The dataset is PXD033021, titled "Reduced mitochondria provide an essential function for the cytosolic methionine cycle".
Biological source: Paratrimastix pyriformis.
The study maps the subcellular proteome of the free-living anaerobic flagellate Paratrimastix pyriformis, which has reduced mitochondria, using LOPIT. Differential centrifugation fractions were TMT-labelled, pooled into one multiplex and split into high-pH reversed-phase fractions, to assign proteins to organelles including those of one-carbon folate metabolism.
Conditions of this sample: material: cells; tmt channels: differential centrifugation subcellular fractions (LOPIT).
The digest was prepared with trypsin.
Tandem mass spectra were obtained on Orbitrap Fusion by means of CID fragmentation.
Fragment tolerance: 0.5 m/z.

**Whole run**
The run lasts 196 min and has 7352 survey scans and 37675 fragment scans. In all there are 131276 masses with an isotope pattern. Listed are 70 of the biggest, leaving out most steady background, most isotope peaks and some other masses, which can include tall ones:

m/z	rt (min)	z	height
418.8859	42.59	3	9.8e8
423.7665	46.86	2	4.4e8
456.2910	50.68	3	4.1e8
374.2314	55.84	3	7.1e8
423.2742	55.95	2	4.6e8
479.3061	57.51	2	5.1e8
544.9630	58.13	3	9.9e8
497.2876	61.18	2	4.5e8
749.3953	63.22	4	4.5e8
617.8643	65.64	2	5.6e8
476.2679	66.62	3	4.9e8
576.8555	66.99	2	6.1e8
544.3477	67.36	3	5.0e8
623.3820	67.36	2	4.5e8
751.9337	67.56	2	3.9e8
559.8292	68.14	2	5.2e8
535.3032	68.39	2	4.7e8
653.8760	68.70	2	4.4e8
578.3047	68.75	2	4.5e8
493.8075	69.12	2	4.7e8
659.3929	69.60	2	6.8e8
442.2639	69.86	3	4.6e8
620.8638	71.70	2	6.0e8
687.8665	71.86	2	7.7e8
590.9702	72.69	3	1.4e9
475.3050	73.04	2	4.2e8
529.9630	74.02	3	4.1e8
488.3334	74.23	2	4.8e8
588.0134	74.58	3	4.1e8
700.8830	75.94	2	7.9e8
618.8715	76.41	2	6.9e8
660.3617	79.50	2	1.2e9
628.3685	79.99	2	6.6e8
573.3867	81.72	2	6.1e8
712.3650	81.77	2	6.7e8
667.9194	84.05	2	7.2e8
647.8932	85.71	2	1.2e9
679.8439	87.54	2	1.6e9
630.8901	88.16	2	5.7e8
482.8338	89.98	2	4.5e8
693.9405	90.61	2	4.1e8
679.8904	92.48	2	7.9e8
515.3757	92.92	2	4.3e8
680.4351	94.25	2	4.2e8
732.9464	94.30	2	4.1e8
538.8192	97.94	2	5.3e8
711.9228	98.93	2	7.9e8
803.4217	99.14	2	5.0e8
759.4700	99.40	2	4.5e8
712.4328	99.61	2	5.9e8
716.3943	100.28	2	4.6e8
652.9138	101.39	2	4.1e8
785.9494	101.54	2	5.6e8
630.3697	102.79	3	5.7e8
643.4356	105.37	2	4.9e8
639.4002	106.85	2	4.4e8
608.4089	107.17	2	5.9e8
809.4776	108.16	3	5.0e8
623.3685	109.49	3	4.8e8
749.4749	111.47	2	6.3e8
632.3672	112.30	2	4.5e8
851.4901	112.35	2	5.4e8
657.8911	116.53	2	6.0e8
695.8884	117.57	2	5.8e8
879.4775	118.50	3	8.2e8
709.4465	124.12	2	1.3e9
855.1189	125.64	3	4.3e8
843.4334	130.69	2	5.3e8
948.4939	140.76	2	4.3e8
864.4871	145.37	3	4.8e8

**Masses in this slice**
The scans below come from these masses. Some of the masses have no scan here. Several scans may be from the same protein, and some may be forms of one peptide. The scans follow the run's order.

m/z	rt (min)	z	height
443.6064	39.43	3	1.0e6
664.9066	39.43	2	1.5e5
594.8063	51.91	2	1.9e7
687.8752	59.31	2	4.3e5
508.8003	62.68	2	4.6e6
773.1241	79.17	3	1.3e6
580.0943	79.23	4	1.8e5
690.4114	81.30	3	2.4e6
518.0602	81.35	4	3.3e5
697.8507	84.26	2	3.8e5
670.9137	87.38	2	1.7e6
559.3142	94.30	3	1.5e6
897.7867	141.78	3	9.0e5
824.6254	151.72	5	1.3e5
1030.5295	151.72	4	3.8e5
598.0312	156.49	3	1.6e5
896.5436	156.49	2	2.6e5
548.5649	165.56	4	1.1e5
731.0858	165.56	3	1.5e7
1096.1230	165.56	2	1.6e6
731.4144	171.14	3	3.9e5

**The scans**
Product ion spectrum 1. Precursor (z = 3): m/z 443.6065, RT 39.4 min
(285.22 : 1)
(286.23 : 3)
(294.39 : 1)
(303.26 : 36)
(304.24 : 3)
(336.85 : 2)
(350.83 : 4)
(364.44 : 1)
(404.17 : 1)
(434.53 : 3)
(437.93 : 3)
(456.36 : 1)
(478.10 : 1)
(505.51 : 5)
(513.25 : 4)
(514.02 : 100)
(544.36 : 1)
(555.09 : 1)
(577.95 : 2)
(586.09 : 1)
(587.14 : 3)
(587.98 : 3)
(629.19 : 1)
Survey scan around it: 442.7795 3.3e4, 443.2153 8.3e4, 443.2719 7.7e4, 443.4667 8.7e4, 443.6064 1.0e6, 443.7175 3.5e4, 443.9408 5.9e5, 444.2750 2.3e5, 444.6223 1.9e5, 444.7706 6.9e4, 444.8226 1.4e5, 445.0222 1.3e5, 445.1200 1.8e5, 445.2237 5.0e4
Fragment ions: 303.26 = y2 +QR, 350.83 = b2^2+ +(tmt)-K(tmt)I, 514.02 = b5^2+ +PND, 577.95 = b6^2+ +Q
First choice: (tmt)-K(tmt)IPNDQR [98%]

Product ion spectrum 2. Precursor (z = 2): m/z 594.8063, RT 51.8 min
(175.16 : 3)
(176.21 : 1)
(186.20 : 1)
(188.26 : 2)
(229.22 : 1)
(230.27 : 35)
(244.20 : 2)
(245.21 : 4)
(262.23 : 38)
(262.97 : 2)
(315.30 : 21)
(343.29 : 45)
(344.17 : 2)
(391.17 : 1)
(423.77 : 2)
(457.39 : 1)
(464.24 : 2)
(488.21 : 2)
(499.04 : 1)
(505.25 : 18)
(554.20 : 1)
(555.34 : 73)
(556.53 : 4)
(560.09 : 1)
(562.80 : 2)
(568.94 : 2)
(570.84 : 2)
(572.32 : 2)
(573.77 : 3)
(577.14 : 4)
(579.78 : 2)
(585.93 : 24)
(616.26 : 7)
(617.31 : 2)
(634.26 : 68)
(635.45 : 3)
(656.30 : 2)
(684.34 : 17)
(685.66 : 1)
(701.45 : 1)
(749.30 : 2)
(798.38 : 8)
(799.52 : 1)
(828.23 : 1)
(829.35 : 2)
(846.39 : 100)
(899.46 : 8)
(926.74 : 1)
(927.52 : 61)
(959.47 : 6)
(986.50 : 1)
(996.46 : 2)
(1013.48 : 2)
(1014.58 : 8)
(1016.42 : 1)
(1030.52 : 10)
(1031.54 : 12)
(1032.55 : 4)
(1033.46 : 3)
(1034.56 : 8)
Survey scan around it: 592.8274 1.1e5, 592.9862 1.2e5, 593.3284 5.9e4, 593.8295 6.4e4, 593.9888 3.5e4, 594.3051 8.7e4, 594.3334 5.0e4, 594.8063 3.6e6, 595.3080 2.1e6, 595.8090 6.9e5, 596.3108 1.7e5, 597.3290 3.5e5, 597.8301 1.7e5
Fragment ions: 175.16 = y1 +R, 262.23 = y2 +S, 505.25 = y4 +NE, 634.26 = y5 +E, 846.39 = y7 +PD, 343.29 = b1 +(tmt)-L, 555.34 = b3 +PD, 684.34 = b4 +E, 798.38 = b5 +N, 927.52 = b6 +E, 1014.58 = b7 +S, 245.21 = y2-NH3, 616.26 = y5-H2O, 315.30 = a1, 899.46 = a6, 585.93 = prec-H2O^2+, 556.53 = b3 13C, 635.45 = y5 13C, 799.52 = b5 13C
First choice: (tmt)-LPDENESR [99%]

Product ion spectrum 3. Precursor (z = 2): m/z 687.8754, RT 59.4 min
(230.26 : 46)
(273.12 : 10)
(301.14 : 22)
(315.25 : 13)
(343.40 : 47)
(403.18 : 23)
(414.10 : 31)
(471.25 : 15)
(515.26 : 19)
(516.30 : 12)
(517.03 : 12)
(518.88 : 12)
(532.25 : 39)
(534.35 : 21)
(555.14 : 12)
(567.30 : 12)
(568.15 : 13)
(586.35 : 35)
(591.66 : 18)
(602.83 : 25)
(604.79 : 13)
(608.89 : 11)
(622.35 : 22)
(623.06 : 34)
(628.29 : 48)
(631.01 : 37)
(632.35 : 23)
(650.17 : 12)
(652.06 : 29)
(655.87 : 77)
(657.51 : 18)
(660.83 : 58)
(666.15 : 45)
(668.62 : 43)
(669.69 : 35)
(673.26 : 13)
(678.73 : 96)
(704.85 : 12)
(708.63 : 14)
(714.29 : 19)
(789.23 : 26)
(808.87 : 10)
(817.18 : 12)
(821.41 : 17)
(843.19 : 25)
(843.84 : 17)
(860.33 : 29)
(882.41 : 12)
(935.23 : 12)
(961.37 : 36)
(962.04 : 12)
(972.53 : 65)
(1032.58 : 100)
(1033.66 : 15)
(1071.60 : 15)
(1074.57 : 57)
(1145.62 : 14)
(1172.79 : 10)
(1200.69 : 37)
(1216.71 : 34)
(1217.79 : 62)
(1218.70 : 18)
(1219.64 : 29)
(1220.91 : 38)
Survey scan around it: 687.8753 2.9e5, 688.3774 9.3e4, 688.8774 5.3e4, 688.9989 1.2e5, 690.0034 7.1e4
Fragment ions: 403.18 = y3 +VER, 532.25 = y4 +E, 789.23 = y6 +QE, 860.33 = y7 +A, 961.37 = y8 +T, 1074.57 = y9 +L, 301.14 = b1 +(tmt)-A, 414.10 = b2 +L, 515.26 = b3 +T, 586.35 = b4 +A, 714.29 = b5 +Q, 972.53 = b7 +EE, 1071.60 = b8 +V, 1200.69 = b9 +E, 273.12 = a1, 678.73 = prec-H2O^2+
First choice: (tmt)-ALTAQEEVER [99%]

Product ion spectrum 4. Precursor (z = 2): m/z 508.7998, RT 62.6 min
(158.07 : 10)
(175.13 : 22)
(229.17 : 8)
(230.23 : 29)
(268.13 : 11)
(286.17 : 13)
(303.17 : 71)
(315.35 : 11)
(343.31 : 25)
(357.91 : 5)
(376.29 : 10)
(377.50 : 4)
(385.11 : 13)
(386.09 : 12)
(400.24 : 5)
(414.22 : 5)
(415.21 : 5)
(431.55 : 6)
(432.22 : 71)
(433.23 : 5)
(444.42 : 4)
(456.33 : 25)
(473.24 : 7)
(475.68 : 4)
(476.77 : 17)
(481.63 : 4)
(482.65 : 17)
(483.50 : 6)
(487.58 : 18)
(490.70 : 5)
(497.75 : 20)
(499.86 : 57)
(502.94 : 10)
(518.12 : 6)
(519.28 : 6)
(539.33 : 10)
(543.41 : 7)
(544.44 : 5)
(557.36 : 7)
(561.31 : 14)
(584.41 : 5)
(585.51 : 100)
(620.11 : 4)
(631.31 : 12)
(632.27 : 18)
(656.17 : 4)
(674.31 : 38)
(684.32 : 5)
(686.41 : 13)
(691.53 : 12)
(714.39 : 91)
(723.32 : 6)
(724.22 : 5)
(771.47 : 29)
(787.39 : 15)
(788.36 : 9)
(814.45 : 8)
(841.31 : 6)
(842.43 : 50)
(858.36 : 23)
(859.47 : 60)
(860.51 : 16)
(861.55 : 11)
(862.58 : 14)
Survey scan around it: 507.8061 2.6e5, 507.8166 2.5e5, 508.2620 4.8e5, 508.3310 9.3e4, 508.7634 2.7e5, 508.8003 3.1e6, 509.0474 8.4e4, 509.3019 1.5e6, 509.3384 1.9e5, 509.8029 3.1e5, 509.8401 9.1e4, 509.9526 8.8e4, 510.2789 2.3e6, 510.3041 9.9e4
Fragment ions: 175.13 = y1 +R, 303.17 = y3 +GA, 432.22 = y4 +E, 561.31 = y5 +E, 674.31 = y6 +L, 343.31 = b1 +(tmt)-L, 456.33 = b2 +L, 585.51 = b3 +E, 714.39 = b4 +E, 771.47 = b5 +G, 842.43 = b6 +A, 158.07 = y1-NH3, 229.17 = y2-NH3, 286.17 = y3-NH3, 414.22 = y4-H2O, 315.35 = a1, 557.36 = a3, 686.41 = a4, 814.45 = a6, 499.86 = prec-H2O^2+, 433.23 = y4 13C
First choice: (tmt)-LLEEGAR [95%]

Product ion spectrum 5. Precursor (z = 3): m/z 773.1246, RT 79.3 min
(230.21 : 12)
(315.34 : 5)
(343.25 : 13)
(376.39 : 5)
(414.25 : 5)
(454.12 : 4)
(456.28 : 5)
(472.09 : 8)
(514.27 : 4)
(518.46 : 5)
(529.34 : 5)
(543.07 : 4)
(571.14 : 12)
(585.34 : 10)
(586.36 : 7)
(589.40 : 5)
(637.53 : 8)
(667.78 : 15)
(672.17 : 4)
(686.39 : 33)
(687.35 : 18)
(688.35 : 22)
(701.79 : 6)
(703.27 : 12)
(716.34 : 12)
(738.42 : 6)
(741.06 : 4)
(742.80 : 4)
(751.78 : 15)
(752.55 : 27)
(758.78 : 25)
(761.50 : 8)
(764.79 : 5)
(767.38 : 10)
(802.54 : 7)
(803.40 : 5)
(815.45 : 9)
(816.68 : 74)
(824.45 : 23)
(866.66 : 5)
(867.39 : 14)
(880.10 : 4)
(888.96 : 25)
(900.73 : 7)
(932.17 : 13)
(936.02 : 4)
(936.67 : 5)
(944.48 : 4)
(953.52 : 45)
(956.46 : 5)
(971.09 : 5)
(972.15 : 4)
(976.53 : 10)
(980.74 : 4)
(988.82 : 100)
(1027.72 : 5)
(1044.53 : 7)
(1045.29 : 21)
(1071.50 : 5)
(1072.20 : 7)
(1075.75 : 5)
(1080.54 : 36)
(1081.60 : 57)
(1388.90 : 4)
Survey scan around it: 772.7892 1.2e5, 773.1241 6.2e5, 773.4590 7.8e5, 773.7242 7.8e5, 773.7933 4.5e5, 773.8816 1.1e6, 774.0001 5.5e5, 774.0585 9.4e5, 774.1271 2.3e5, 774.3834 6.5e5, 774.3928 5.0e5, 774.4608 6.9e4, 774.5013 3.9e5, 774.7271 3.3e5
Fragment ions: 376.39 = y1 +K(tmt), 518.46 = y3 +AA, 589.40 = y4 +A, 637.53 = y8^2+, 867.39 = y12^2+, 343.25 = b1 +(tmt)-I, 456.28 = b2 +L, 585.34 = b3 +E, 1044.53 = b7, 900.73 = b12^2+, 936.02 = b13^2+ +A, 315.34 = a1, 686.39 = y5 or b4, 751.78 = y10^2+ or b9^2+, 815.45 = y6 or b5, 816.68 = y11^2+ or b10^2+, 767.38 = prec-H2O^3+
First choice: (tmt)-ILETETQTK(tmt)EPAAAK(tmt) [99%]

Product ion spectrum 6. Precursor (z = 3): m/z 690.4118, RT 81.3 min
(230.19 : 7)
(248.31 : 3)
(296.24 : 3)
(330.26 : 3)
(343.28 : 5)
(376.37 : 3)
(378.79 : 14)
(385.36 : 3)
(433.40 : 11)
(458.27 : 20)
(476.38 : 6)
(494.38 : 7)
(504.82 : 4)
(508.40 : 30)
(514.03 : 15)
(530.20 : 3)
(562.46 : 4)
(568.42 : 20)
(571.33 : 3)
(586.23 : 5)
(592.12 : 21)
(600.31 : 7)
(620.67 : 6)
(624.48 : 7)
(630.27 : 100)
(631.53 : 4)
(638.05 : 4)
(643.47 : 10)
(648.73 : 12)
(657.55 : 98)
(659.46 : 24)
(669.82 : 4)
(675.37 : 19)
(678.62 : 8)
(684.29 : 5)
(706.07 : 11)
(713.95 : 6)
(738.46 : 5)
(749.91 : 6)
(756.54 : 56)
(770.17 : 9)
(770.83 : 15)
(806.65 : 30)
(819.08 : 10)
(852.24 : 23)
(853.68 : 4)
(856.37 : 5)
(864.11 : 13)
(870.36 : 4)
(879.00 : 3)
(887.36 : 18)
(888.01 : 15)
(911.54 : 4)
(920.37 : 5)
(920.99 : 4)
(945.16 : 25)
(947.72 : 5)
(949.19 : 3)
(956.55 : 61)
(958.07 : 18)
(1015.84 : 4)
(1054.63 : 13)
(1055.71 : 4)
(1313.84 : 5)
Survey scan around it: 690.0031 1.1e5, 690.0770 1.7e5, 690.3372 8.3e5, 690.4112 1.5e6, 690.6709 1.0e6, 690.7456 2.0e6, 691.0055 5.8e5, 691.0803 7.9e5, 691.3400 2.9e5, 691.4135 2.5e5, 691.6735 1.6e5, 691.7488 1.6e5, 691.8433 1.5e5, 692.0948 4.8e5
Fragment ions: 376.37 = y1 +K(tmt), 433.40 = y2 +G, 562.46 = y3 +E, 659.46 = y4 +P, 756.54 = y5 +P, 378.79 = y5^2+, 1054.63 = y8 +PSN, 749.91 = y10^2+ +SK(tmt), 806.65 = y11^2+ +I, 864.11 = y12^2+ +D, 343.28 = b1 +(tmt)-I, 458.27 = b2 +D, 571.33 = b3 +I, 1015.84 = b5 +SK(tmt), 508.40 = b5^2+, 1313.84 = b8 +PSN, 657.55 = b8^2+, 706.07 = b9^2+ +P, 819.08 = b11^2+ +PE, 738.46 = y5-H2O, 648.73 = b8-H2O^2+, 1055.71 = y8 13C
First choice: (tmt)-IDISK(tmt)PSNPPEGK(tmt) [99%]

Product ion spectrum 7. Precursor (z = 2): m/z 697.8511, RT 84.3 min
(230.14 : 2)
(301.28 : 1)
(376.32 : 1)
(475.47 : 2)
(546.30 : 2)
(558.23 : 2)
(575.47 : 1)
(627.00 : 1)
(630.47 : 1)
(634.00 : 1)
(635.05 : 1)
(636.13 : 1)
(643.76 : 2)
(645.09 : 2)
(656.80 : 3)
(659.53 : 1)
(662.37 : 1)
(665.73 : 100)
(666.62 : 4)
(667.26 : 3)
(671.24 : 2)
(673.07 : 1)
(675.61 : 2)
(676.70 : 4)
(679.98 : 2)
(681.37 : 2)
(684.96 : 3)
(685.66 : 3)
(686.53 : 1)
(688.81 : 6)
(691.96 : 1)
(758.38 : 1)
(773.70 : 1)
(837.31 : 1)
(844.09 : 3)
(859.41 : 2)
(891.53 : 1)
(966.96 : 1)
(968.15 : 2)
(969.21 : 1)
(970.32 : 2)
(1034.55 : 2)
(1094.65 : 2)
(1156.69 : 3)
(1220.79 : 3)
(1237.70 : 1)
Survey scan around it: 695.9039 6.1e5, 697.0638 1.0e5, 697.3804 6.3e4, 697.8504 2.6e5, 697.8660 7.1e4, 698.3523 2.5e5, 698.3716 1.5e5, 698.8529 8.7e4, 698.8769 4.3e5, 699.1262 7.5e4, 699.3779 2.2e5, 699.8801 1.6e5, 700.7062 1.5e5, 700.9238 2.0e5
Fragment ions: 1094.65 = y9, 1220.79 = b9, 688.81 = prec-H2O^2+
First choice: (tmt)-AWASLM(ox)EADR [90%]

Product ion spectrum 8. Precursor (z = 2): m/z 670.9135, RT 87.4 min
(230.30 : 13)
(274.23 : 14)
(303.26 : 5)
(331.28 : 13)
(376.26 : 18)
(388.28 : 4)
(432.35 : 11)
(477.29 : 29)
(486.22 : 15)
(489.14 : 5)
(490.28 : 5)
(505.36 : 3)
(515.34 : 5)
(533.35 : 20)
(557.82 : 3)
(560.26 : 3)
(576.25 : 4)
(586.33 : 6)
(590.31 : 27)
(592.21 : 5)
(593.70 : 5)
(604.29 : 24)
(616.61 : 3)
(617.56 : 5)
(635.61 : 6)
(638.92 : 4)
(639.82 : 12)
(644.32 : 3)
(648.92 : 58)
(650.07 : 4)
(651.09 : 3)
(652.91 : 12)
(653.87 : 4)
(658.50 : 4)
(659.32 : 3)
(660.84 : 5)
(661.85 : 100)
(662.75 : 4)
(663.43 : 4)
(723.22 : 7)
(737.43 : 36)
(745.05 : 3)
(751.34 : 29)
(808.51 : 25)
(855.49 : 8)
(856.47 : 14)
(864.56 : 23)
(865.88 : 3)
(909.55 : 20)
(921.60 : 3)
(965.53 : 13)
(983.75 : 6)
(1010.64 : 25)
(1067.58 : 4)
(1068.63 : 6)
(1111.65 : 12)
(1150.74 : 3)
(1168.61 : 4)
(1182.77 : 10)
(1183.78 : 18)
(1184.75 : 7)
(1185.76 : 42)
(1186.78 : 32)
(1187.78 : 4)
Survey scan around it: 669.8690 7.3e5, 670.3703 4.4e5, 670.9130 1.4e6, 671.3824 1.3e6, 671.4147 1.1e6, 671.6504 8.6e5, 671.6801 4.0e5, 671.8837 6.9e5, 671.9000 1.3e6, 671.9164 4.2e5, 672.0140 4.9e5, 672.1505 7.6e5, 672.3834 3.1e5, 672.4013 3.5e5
Fragment ions: 376.26 = y1 +K(tmt), 477.29 = y2 +T, 590.31 = y3 +L, 737.43 = y4 +F, 808.51 = y5 +A, 909.55 = y6 +T, 1010.64 = y7 +T, 331.28 = b1 +(tmt)-T, 432.35 = b2 +T, 533.35 = b3 +T, 604.29 = b4 +A, 751.34 = b5 +F, 864.56 = b6 +L, 965.53 = b7 +T, 515.34 = b3-H2O, 586.33 = b4-H2O, 303.26 = a1, 505.36 = a3, 661.85 = prec-H2O^2+
First choice: (tmt)-TTTAFLTK(tmt) [99%]

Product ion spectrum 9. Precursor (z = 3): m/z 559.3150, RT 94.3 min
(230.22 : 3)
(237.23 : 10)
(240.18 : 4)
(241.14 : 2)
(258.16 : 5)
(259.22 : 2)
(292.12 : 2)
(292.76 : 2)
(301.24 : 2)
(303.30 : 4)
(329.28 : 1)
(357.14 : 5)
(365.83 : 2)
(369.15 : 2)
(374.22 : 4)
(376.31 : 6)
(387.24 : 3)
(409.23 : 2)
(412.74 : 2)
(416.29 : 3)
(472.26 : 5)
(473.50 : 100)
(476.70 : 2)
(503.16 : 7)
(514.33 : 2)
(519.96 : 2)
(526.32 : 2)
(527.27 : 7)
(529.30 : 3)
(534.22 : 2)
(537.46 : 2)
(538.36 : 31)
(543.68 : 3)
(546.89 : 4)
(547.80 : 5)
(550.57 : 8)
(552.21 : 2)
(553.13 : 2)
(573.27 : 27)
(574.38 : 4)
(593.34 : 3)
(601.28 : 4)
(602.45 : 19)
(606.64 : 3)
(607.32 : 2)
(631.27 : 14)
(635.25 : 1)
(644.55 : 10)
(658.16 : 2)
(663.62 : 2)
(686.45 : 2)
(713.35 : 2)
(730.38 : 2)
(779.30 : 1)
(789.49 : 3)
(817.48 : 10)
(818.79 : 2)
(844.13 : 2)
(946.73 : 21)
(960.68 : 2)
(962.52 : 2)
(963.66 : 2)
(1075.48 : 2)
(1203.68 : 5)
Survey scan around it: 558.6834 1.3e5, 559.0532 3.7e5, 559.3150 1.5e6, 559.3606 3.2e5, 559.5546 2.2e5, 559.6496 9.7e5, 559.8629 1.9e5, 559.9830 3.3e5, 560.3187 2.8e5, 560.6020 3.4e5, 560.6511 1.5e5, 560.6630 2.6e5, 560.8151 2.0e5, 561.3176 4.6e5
Fragment ions: 376.31 = y1 +K(tmt), 473.50 = y2 +P, 237.23 = y2^2+, 601.28 = y3 +Q, 301.24 = y3^2+, 365.83 = y4^2+ +E, 472.26 = b2 +(tmt)-EL, 573.27 = b3 +T, 817.48 = b5 +PF, 409.23 = b5^2+, 946.73 = b6 +E, 1075.48 = b7 +E, 538.36 = b7^2+, 1203.68 = b8 +Q, 602.45 = b8^2+, 529.30 = b7-H2O^2+, 574.38 = b3 13C
First choice: (tmt)-ELTPFEEQPK(tmt) [99%]

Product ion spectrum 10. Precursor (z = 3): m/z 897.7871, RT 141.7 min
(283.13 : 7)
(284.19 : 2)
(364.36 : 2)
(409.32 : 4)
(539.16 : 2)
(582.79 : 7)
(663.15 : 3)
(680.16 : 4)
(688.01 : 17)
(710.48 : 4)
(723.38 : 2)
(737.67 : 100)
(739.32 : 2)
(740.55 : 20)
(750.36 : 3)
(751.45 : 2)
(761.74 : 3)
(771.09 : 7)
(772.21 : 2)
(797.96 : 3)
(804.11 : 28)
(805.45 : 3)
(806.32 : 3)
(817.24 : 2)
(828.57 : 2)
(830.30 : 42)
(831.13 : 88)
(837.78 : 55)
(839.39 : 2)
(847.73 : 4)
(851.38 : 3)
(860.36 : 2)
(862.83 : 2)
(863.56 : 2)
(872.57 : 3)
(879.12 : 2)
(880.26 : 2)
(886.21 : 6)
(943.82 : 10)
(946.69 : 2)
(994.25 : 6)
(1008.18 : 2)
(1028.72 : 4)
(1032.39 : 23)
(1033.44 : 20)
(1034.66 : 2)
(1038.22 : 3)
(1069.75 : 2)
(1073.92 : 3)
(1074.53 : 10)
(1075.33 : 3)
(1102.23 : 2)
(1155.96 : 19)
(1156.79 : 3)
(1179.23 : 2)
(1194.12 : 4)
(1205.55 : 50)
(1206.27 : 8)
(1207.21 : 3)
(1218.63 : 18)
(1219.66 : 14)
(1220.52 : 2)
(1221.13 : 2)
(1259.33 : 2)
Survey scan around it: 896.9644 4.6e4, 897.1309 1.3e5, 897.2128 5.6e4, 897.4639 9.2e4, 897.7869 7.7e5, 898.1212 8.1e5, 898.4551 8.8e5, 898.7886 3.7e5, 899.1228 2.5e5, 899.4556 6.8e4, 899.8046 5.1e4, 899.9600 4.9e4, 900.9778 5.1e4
Fragment ions: 283.13 = y2 +TY, 1032.39 = y8, 1218.63 = y9 +W, 409.32 = b3^2+ +(tmt)-DK(tmt)D, 688.01 = b8^2+, 737.67 = b9^2+ +V, 830.30 = b10^2+ +W, 879.12 = b11^2+ +P, 943.82 = b12^2+ +E, 994.25 = b13^2+ +T, 1074.53 = b14^2+ +C(cam), 1155.96 = b15^2+ +Y, 1205.55 = b16^2+ +V, 1219.66 = y9 13C
First choice: (tmt)-DK(tmt)DPYSPIVWPETC(cam)YVTY [99%]

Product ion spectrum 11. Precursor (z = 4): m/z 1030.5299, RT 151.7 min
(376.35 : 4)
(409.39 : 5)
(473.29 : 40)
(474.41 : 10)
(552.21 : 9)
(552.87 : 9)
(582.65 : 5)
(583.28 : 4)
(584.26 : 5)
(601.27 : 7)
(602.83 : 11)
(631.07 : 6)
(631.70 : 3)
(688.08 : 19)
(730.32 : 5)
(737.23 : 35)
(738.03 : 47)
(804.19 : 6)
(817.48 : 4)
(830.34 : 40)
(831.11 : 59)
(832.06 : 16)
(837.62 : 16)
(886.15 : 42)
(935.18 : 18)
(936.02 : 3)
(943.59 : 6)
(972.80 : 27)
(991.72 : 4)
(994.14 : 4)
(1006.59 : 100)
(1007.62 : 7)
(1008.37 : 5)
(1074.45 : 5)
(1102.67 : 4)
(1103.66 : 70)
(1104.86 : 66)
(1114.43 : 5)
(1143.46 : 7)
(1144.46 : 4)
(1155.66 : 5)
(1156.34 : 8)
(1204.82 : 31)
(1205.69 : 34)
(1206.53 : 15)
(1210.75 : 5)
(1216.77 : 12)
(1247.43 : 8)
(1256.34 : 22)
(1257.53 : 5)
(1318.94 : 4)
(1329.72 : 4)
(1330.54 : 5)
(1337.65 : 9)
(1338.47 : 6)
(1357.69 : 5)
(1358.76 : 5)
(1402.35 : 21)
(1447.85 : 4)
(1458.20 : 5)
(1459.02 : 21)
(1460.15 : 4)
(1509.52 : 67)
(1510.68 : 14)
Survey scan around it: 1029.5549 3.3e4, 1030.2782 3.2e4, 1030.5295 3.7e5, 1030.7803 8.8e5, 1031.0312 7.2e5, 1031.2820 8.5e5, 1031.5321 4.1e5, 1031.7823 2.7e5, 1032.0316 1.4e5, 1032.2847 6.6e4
Compared with scan 10, this peptide measures about 1427.75 Da heavier. The peaks in common include that scan's b3^2+, b8^2+, b10^2+, b12^2+, b13^2+ and b15^2+.
Fragment ions: 376.35 = y1 +K(tmt), 473.29 = y2 +P, 601.27 = y3 +Q, 730.32 = y4 +E, 1006.59 = y6 +FE, 1103.66 = y7 +P, 552.21 = y7^2+, 1204.82 = y8 +T, 602.83 = y8^2+, 817.48 = b3 +(tmt)-DK(tmt)D, 409.39 = b3^2+, 688.08 = b8^2+, 830.34 = b10^2+ +VW, 943.59 = b12^2+ +PE, 994.14 = b13^2+ +T, 1155.66 = b15^2+ +C(cam)Y, 1337.65 = b18^2+ +VTY, 1458.20 = b20^2+ +EL, 1357.69 = b8-NH3, 474.41 = y2 13C, 1007.62 = y6 13C
First choice: (tmt)-DK(tmt)DPYSPIVWPETC(cam)YVTYELTPFEEQPK(tmt) [99%]

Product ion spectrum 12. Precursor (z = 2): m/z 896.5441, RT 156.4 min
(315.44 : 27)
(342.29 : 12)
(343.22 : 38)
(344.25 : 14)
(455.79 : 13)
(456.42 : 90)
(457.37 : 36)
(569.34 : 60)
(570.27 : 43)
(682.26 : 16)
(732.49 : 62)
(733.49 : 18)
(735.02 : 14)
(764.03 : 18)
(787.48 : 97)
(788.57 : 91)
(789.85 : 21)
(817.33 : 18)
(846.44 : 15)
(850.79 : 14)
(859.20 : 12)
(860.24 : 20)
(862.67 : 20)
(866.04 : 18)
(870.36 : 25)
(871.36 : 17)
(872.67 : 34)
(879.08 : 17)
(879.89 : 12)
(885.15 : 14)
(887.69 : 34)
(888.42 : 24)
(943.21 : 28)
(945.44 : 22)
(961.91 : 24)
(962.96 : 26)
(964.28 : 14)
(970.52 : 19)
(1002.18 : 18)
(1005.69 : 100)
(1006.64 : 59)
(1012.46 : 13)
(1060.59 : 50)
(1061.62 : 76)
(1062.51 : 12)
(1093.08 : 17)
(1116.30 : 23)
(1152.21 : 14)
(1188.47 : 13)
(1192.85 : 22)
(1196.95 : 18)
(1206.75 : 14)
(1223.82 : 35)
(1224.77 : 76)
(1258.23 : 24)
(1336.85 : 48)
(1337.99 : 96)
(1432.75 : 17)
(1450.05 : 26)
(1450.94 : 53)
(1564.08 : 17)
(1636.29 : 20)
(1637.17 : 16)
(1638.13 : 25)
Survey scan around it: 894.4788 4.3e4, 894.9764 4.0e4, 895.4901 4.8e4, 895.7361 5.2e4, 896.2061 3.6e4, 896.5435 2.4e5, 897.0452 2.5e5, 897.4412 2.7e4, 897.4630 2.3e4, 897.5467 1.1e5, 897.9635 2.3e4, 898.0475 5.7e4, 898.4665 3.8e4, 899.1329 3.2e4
Fragment ions: 787.48 = y7, 1060.59 = y10 +GTD, 1223.82 = y11 +Y, 1336.85 = y12 +L, 1450.05 = y13 +I, 343.22 = b1 +(tmt)-L, 456.42 = b2 +I, 569.34 = b3 +L, 732.49 = b4 +Y, 1005.69 = b7 +GTD, 1206.75 = y11-NH3, 1432.75 = y13-NH3, 872.67 = b6-H2O, 315.44 = a1, 862.67 = a6, 887.69 = prec-H2O^2+, 888.42 = prec-NH3^2+, 457.37 = b2 13C, 733.49 = b4 13C, 1006.64 = b7 13C
First choice: (tmt)-LILYGTDLSLLSVR [90%]

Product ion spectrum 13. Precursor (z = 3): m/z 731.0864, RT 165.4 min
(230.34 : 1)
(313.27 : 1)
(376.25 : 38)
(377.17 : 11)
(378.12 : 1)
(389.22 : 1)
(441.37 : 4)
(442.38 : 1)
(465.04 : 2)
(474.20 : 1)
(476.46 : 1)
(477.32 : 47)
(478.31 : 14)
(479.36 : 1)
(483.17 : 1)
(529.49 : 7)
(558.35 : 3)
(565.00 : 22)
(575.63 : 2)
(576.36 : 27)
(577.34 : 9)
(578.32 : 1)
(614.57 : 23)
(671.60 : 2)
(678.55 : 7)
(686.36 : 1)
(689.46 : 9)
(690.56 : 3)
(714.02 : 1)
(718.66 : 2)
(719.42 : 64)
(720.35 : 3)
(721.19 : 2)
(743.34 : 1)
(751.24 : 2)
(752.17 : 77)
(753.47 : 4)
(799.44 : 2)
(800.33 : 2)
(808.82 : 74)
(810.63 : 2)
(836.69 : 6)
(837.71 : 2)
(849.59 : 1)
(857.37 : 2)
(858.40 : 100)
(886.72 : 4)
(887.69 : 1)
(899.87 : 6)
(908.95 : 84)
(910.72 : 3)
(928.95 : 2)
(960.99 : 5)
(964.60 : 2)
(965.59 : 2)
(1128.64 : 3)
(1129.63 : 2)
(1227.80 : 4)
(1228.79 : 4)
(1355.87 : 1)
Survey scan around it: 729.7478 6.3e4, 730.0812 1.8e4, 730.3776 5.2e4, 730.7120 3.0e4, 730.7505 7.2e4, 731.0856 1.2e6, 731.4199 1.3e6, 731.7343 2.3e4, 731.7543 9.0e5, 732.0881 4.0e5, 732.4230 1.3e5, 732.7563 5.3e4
Fragment ions: 376.25 = y1 +K(tmt), 477.32 = y2 +T, 576.36 = y3 +V, 689.46 = y4 +L, 836.69 = y5 +F, 964.60 = y6 +Q, 753.47 = y11^2+, 810.63 = y12^2+ +N, 686.36 = b4, 799.44 = b5 +I, 529.49 = b7^2+ +EE, 1128.64 = b8 +A, 565.00 = b8^2+, 1227.80 = b9 +V, 614.57 = b9^2+, 678.55 = b10^2+ +Q, 752.17 = b11^2+ +F, 808.82 = b12^2+ +L, 858.40 = b13^2+ +V, 908.95 = b14^2+ +T, 558.35 = y3-H2O, 441.37 = b2-H2O, 377.17 = y1 13C, 442.38 = b2-H2O 13C, 478.31 = y2 13C, 577.34 = y3 13C, 690.56 = y4 13C, 837.71 = y5 13C, 1129.63 = b8 13C, 1228.79 = b9 13C
First choice: (tmt)-DNINIEEAVQFLVTK(tmt) [99%]

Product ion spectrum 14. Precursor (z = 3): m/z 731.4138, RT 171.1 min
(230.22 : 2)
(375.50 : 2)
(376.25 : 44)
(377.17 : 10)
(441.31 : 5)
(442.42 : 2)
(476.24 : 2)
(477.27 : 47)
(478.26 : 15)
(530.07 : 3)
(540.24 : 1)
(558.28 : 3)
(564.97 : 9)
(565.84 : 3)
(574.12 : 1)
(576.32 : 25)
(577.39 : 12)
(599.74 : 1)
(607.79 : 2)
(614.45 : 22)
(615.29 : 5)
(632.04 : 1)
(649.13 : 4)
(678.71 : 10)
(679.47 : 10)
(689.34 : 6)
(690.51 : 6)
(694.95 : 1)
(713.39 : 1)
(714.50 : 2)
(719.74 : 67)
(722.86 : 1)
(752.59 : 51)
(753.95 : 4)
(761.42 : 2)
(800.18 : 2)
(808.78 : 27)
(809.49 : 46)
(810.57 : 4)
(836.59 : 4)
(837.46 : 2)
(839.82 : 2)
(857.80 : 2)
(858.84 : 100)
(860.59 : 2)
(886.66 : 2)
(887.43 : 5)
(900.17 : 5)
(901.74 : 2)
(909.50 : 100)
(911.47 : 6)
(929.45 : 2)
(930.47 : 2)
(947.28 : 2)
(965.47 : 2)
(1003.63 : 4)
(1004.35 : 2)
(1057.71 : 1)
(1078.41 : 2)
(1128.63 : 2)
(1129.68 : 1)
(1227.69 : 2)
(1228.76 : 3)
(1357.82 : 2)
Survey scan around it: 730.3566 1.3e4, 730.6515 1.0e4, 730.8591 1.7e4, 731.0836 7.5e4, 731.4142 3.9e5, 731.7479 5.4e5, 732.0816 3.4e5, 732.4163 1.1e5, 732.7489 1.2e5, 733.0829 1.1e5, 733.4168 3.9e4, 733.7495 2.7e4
Relative to scan 13, the neutral mass is about 0.98 Da heavier. The peaks in common include scan 13's b12^2+, b13^2+, y1, y2, y3, y4, y5 and y11^2+.
Fragment ions: 376.25 = y1 +K(tmt), 477.27 = y2 +T, 576.32 = y3 +V, 689.34 = y4 +L, 836.59 = y5 +F, 753.95 = y11^2+, 1128.63 = b8, 564.97 = b8^2+, 614.45 = b9^2+ +V, 678.71 = b10^2+ +Q(deam), 752.59 = b11^2+ +F, 808.78 = b12^2+ +L, 858.84 = b13^2+ +V, 558.28 = y3-H2O, 441.31 = b2-H2O, 911.47 = b6-NH3, 900.17 = b14-H2O^2+, 377.17 = y1 13C, 478.26 = y2 13C, 577.39 = y3 13C, 837.46 = y5 13C, 1129.68 = b8 13C
First choice: (tmt)-DNINIEEAVQ(deam)FLVTK(tmt) [75%]; else (tmt)-DNIN(deam)IEEAVQFLVTK(tmt) [10%]; else (tmt)-DN(deam)INIEEAVQFLVTK(tmt) [10%]
Localization is not certain.

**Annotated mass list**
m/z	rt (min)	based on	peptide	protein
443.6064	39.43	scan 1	(tmt)-K(tmt)IPNDQR	DNA-directed RNA polymerase I (A0ABQ8UVP7)
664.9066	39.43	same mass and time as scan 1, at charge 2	(tmt)-K(tmt)IPNDQR	DNA-directed RNA polymerase I (A0ABQ8UVP7)
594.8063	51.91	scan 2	(tmt)-LPDENESR	Ras-related protein Rab (A0ABQ8UNR5)
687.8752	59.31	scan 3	(tmt)-ALTAQEEVER	Cilia- and flagella-associated protein 45 (A0ABQ8UL05)
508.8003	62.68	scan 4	(tmt)-LLEEGAR	Cilia- and flagella-associated protein 45 (A0ABQ8UL05)
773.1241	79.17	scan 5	(tmt)-ILETETQTK(tmt)EPAAAK(tmt)	Ras-related protein Rab (A0ABQ8UNR5)
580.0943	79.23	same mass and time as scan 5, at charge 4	(tmt)-ILETETQTK(tmt)EPAAAK(tmt)	Ras-related protein Rab (A0ABQ8UNR5)
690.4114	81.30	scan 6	(tmt)-IDISK(tmt)PSNPPEGK(tmt)	Ras-related protein Rab (A0ABQ8UNR5)
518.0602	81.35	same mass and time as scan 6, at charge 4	(tmt)-IDISK(tmt)PSNPPEGK(tmt)	Ras-related protein Rab (A0ABQ8UNR5)
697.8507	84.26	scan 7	(tmt)-AWASLM(ox)EADR	Cilia- and flagella-associated protein 45 (A0ABQ8UL05)
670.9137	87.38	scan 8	(tmt)-TTTAFLTK(tmt)	DNA-directed RNA polymerase I (A0ABQ8UVP7)
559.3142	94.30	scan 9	(tmt)-ELTPFEEQPK(tmt)	Uncharacterized protein (A0ABQ8UN28)
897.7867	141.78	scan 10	(tmt)-DK(tmt)DPYSPIVWPETC(cam)YVTY	Uncharacterized protein (A0ABQ8UN28)
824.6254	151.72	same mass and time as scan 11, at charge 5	(tmt)-DK(tmt)DPYSPIVWPETC(cam)YVTYELTPFEEQPK(tmt)	Uncharacterized protein (A0ABQ8UN28)
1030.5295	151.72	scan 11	(tmt)-DK(tmt)DPYSPIVWPETC(cam)YVTYELTPFEEQPK(tmt)	Uncharacterized protein (A0ABQ8UN28)
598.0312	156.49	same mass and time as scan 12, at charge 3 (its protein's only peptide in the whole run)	(tmt)-LILYGTDLSLLSVR	Conserved oligomeric Golgi complex subunit 4 (A0ABQ8UP54) (rests on one peptide)
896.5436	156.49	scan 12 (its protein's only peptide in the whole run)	(tmt)-LILYGTDLSLLSVR	Conserved oligomeric Golgi complex subunit 4 (A0ABQ8UP54) (rests on one peptide)
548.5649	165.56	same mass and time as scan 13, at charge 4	(tmt)-DNINIEEAVQFLVTK(tmt)	Ras-related protein Rab (A0ABQ8UNR5)
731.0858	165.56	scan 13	(tmt)-DNINIEEAVQFLVTK(tmt)	Ras-related protein Rab (A0ABQ8UNR5)
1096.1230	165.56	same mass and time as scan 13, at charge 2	(tmt)-DNINIEEAVQFLVTK(tmt)	Ras-related protein Rab (A0ABQ8UNR5)
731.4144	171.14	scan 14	(tmt)-DNINIEEAVQ(deam)FLVTK(tmt) (site uncertain)	Ras-related protein Rab (A0ABQ8UNR5)

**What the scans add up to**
- Scans 1 and 8: 2 peptides of DNA-directed RNA polymerase I (PAPYR_427, A0ABQ8UVP7). These scans cover residues 62-76 of its 146 residues.
- Scans 2, 5, 6, 13 and 14: 4 peptides of Ras-related protein Rab (PAPYR_3083, A0ABQ8UNR5). These scans cover residues 121-128, 169-198 and 204-216 of its 224 residues.
- Scans 3, 4 and 7: 3 peptides of Cilia- and flagella-associated protein 45 (PAPYR_4908, A0ABQ8UL05). These scans cover residues 152-161, 164-173 and 236-242 of its 468 residues.
- Scans 9, 10 and 11: 3 peptides of Uncharacterized protein (PAPYR_3225, A0ABQ8UN28). These scans cover residues 114-141 of its 328 residues.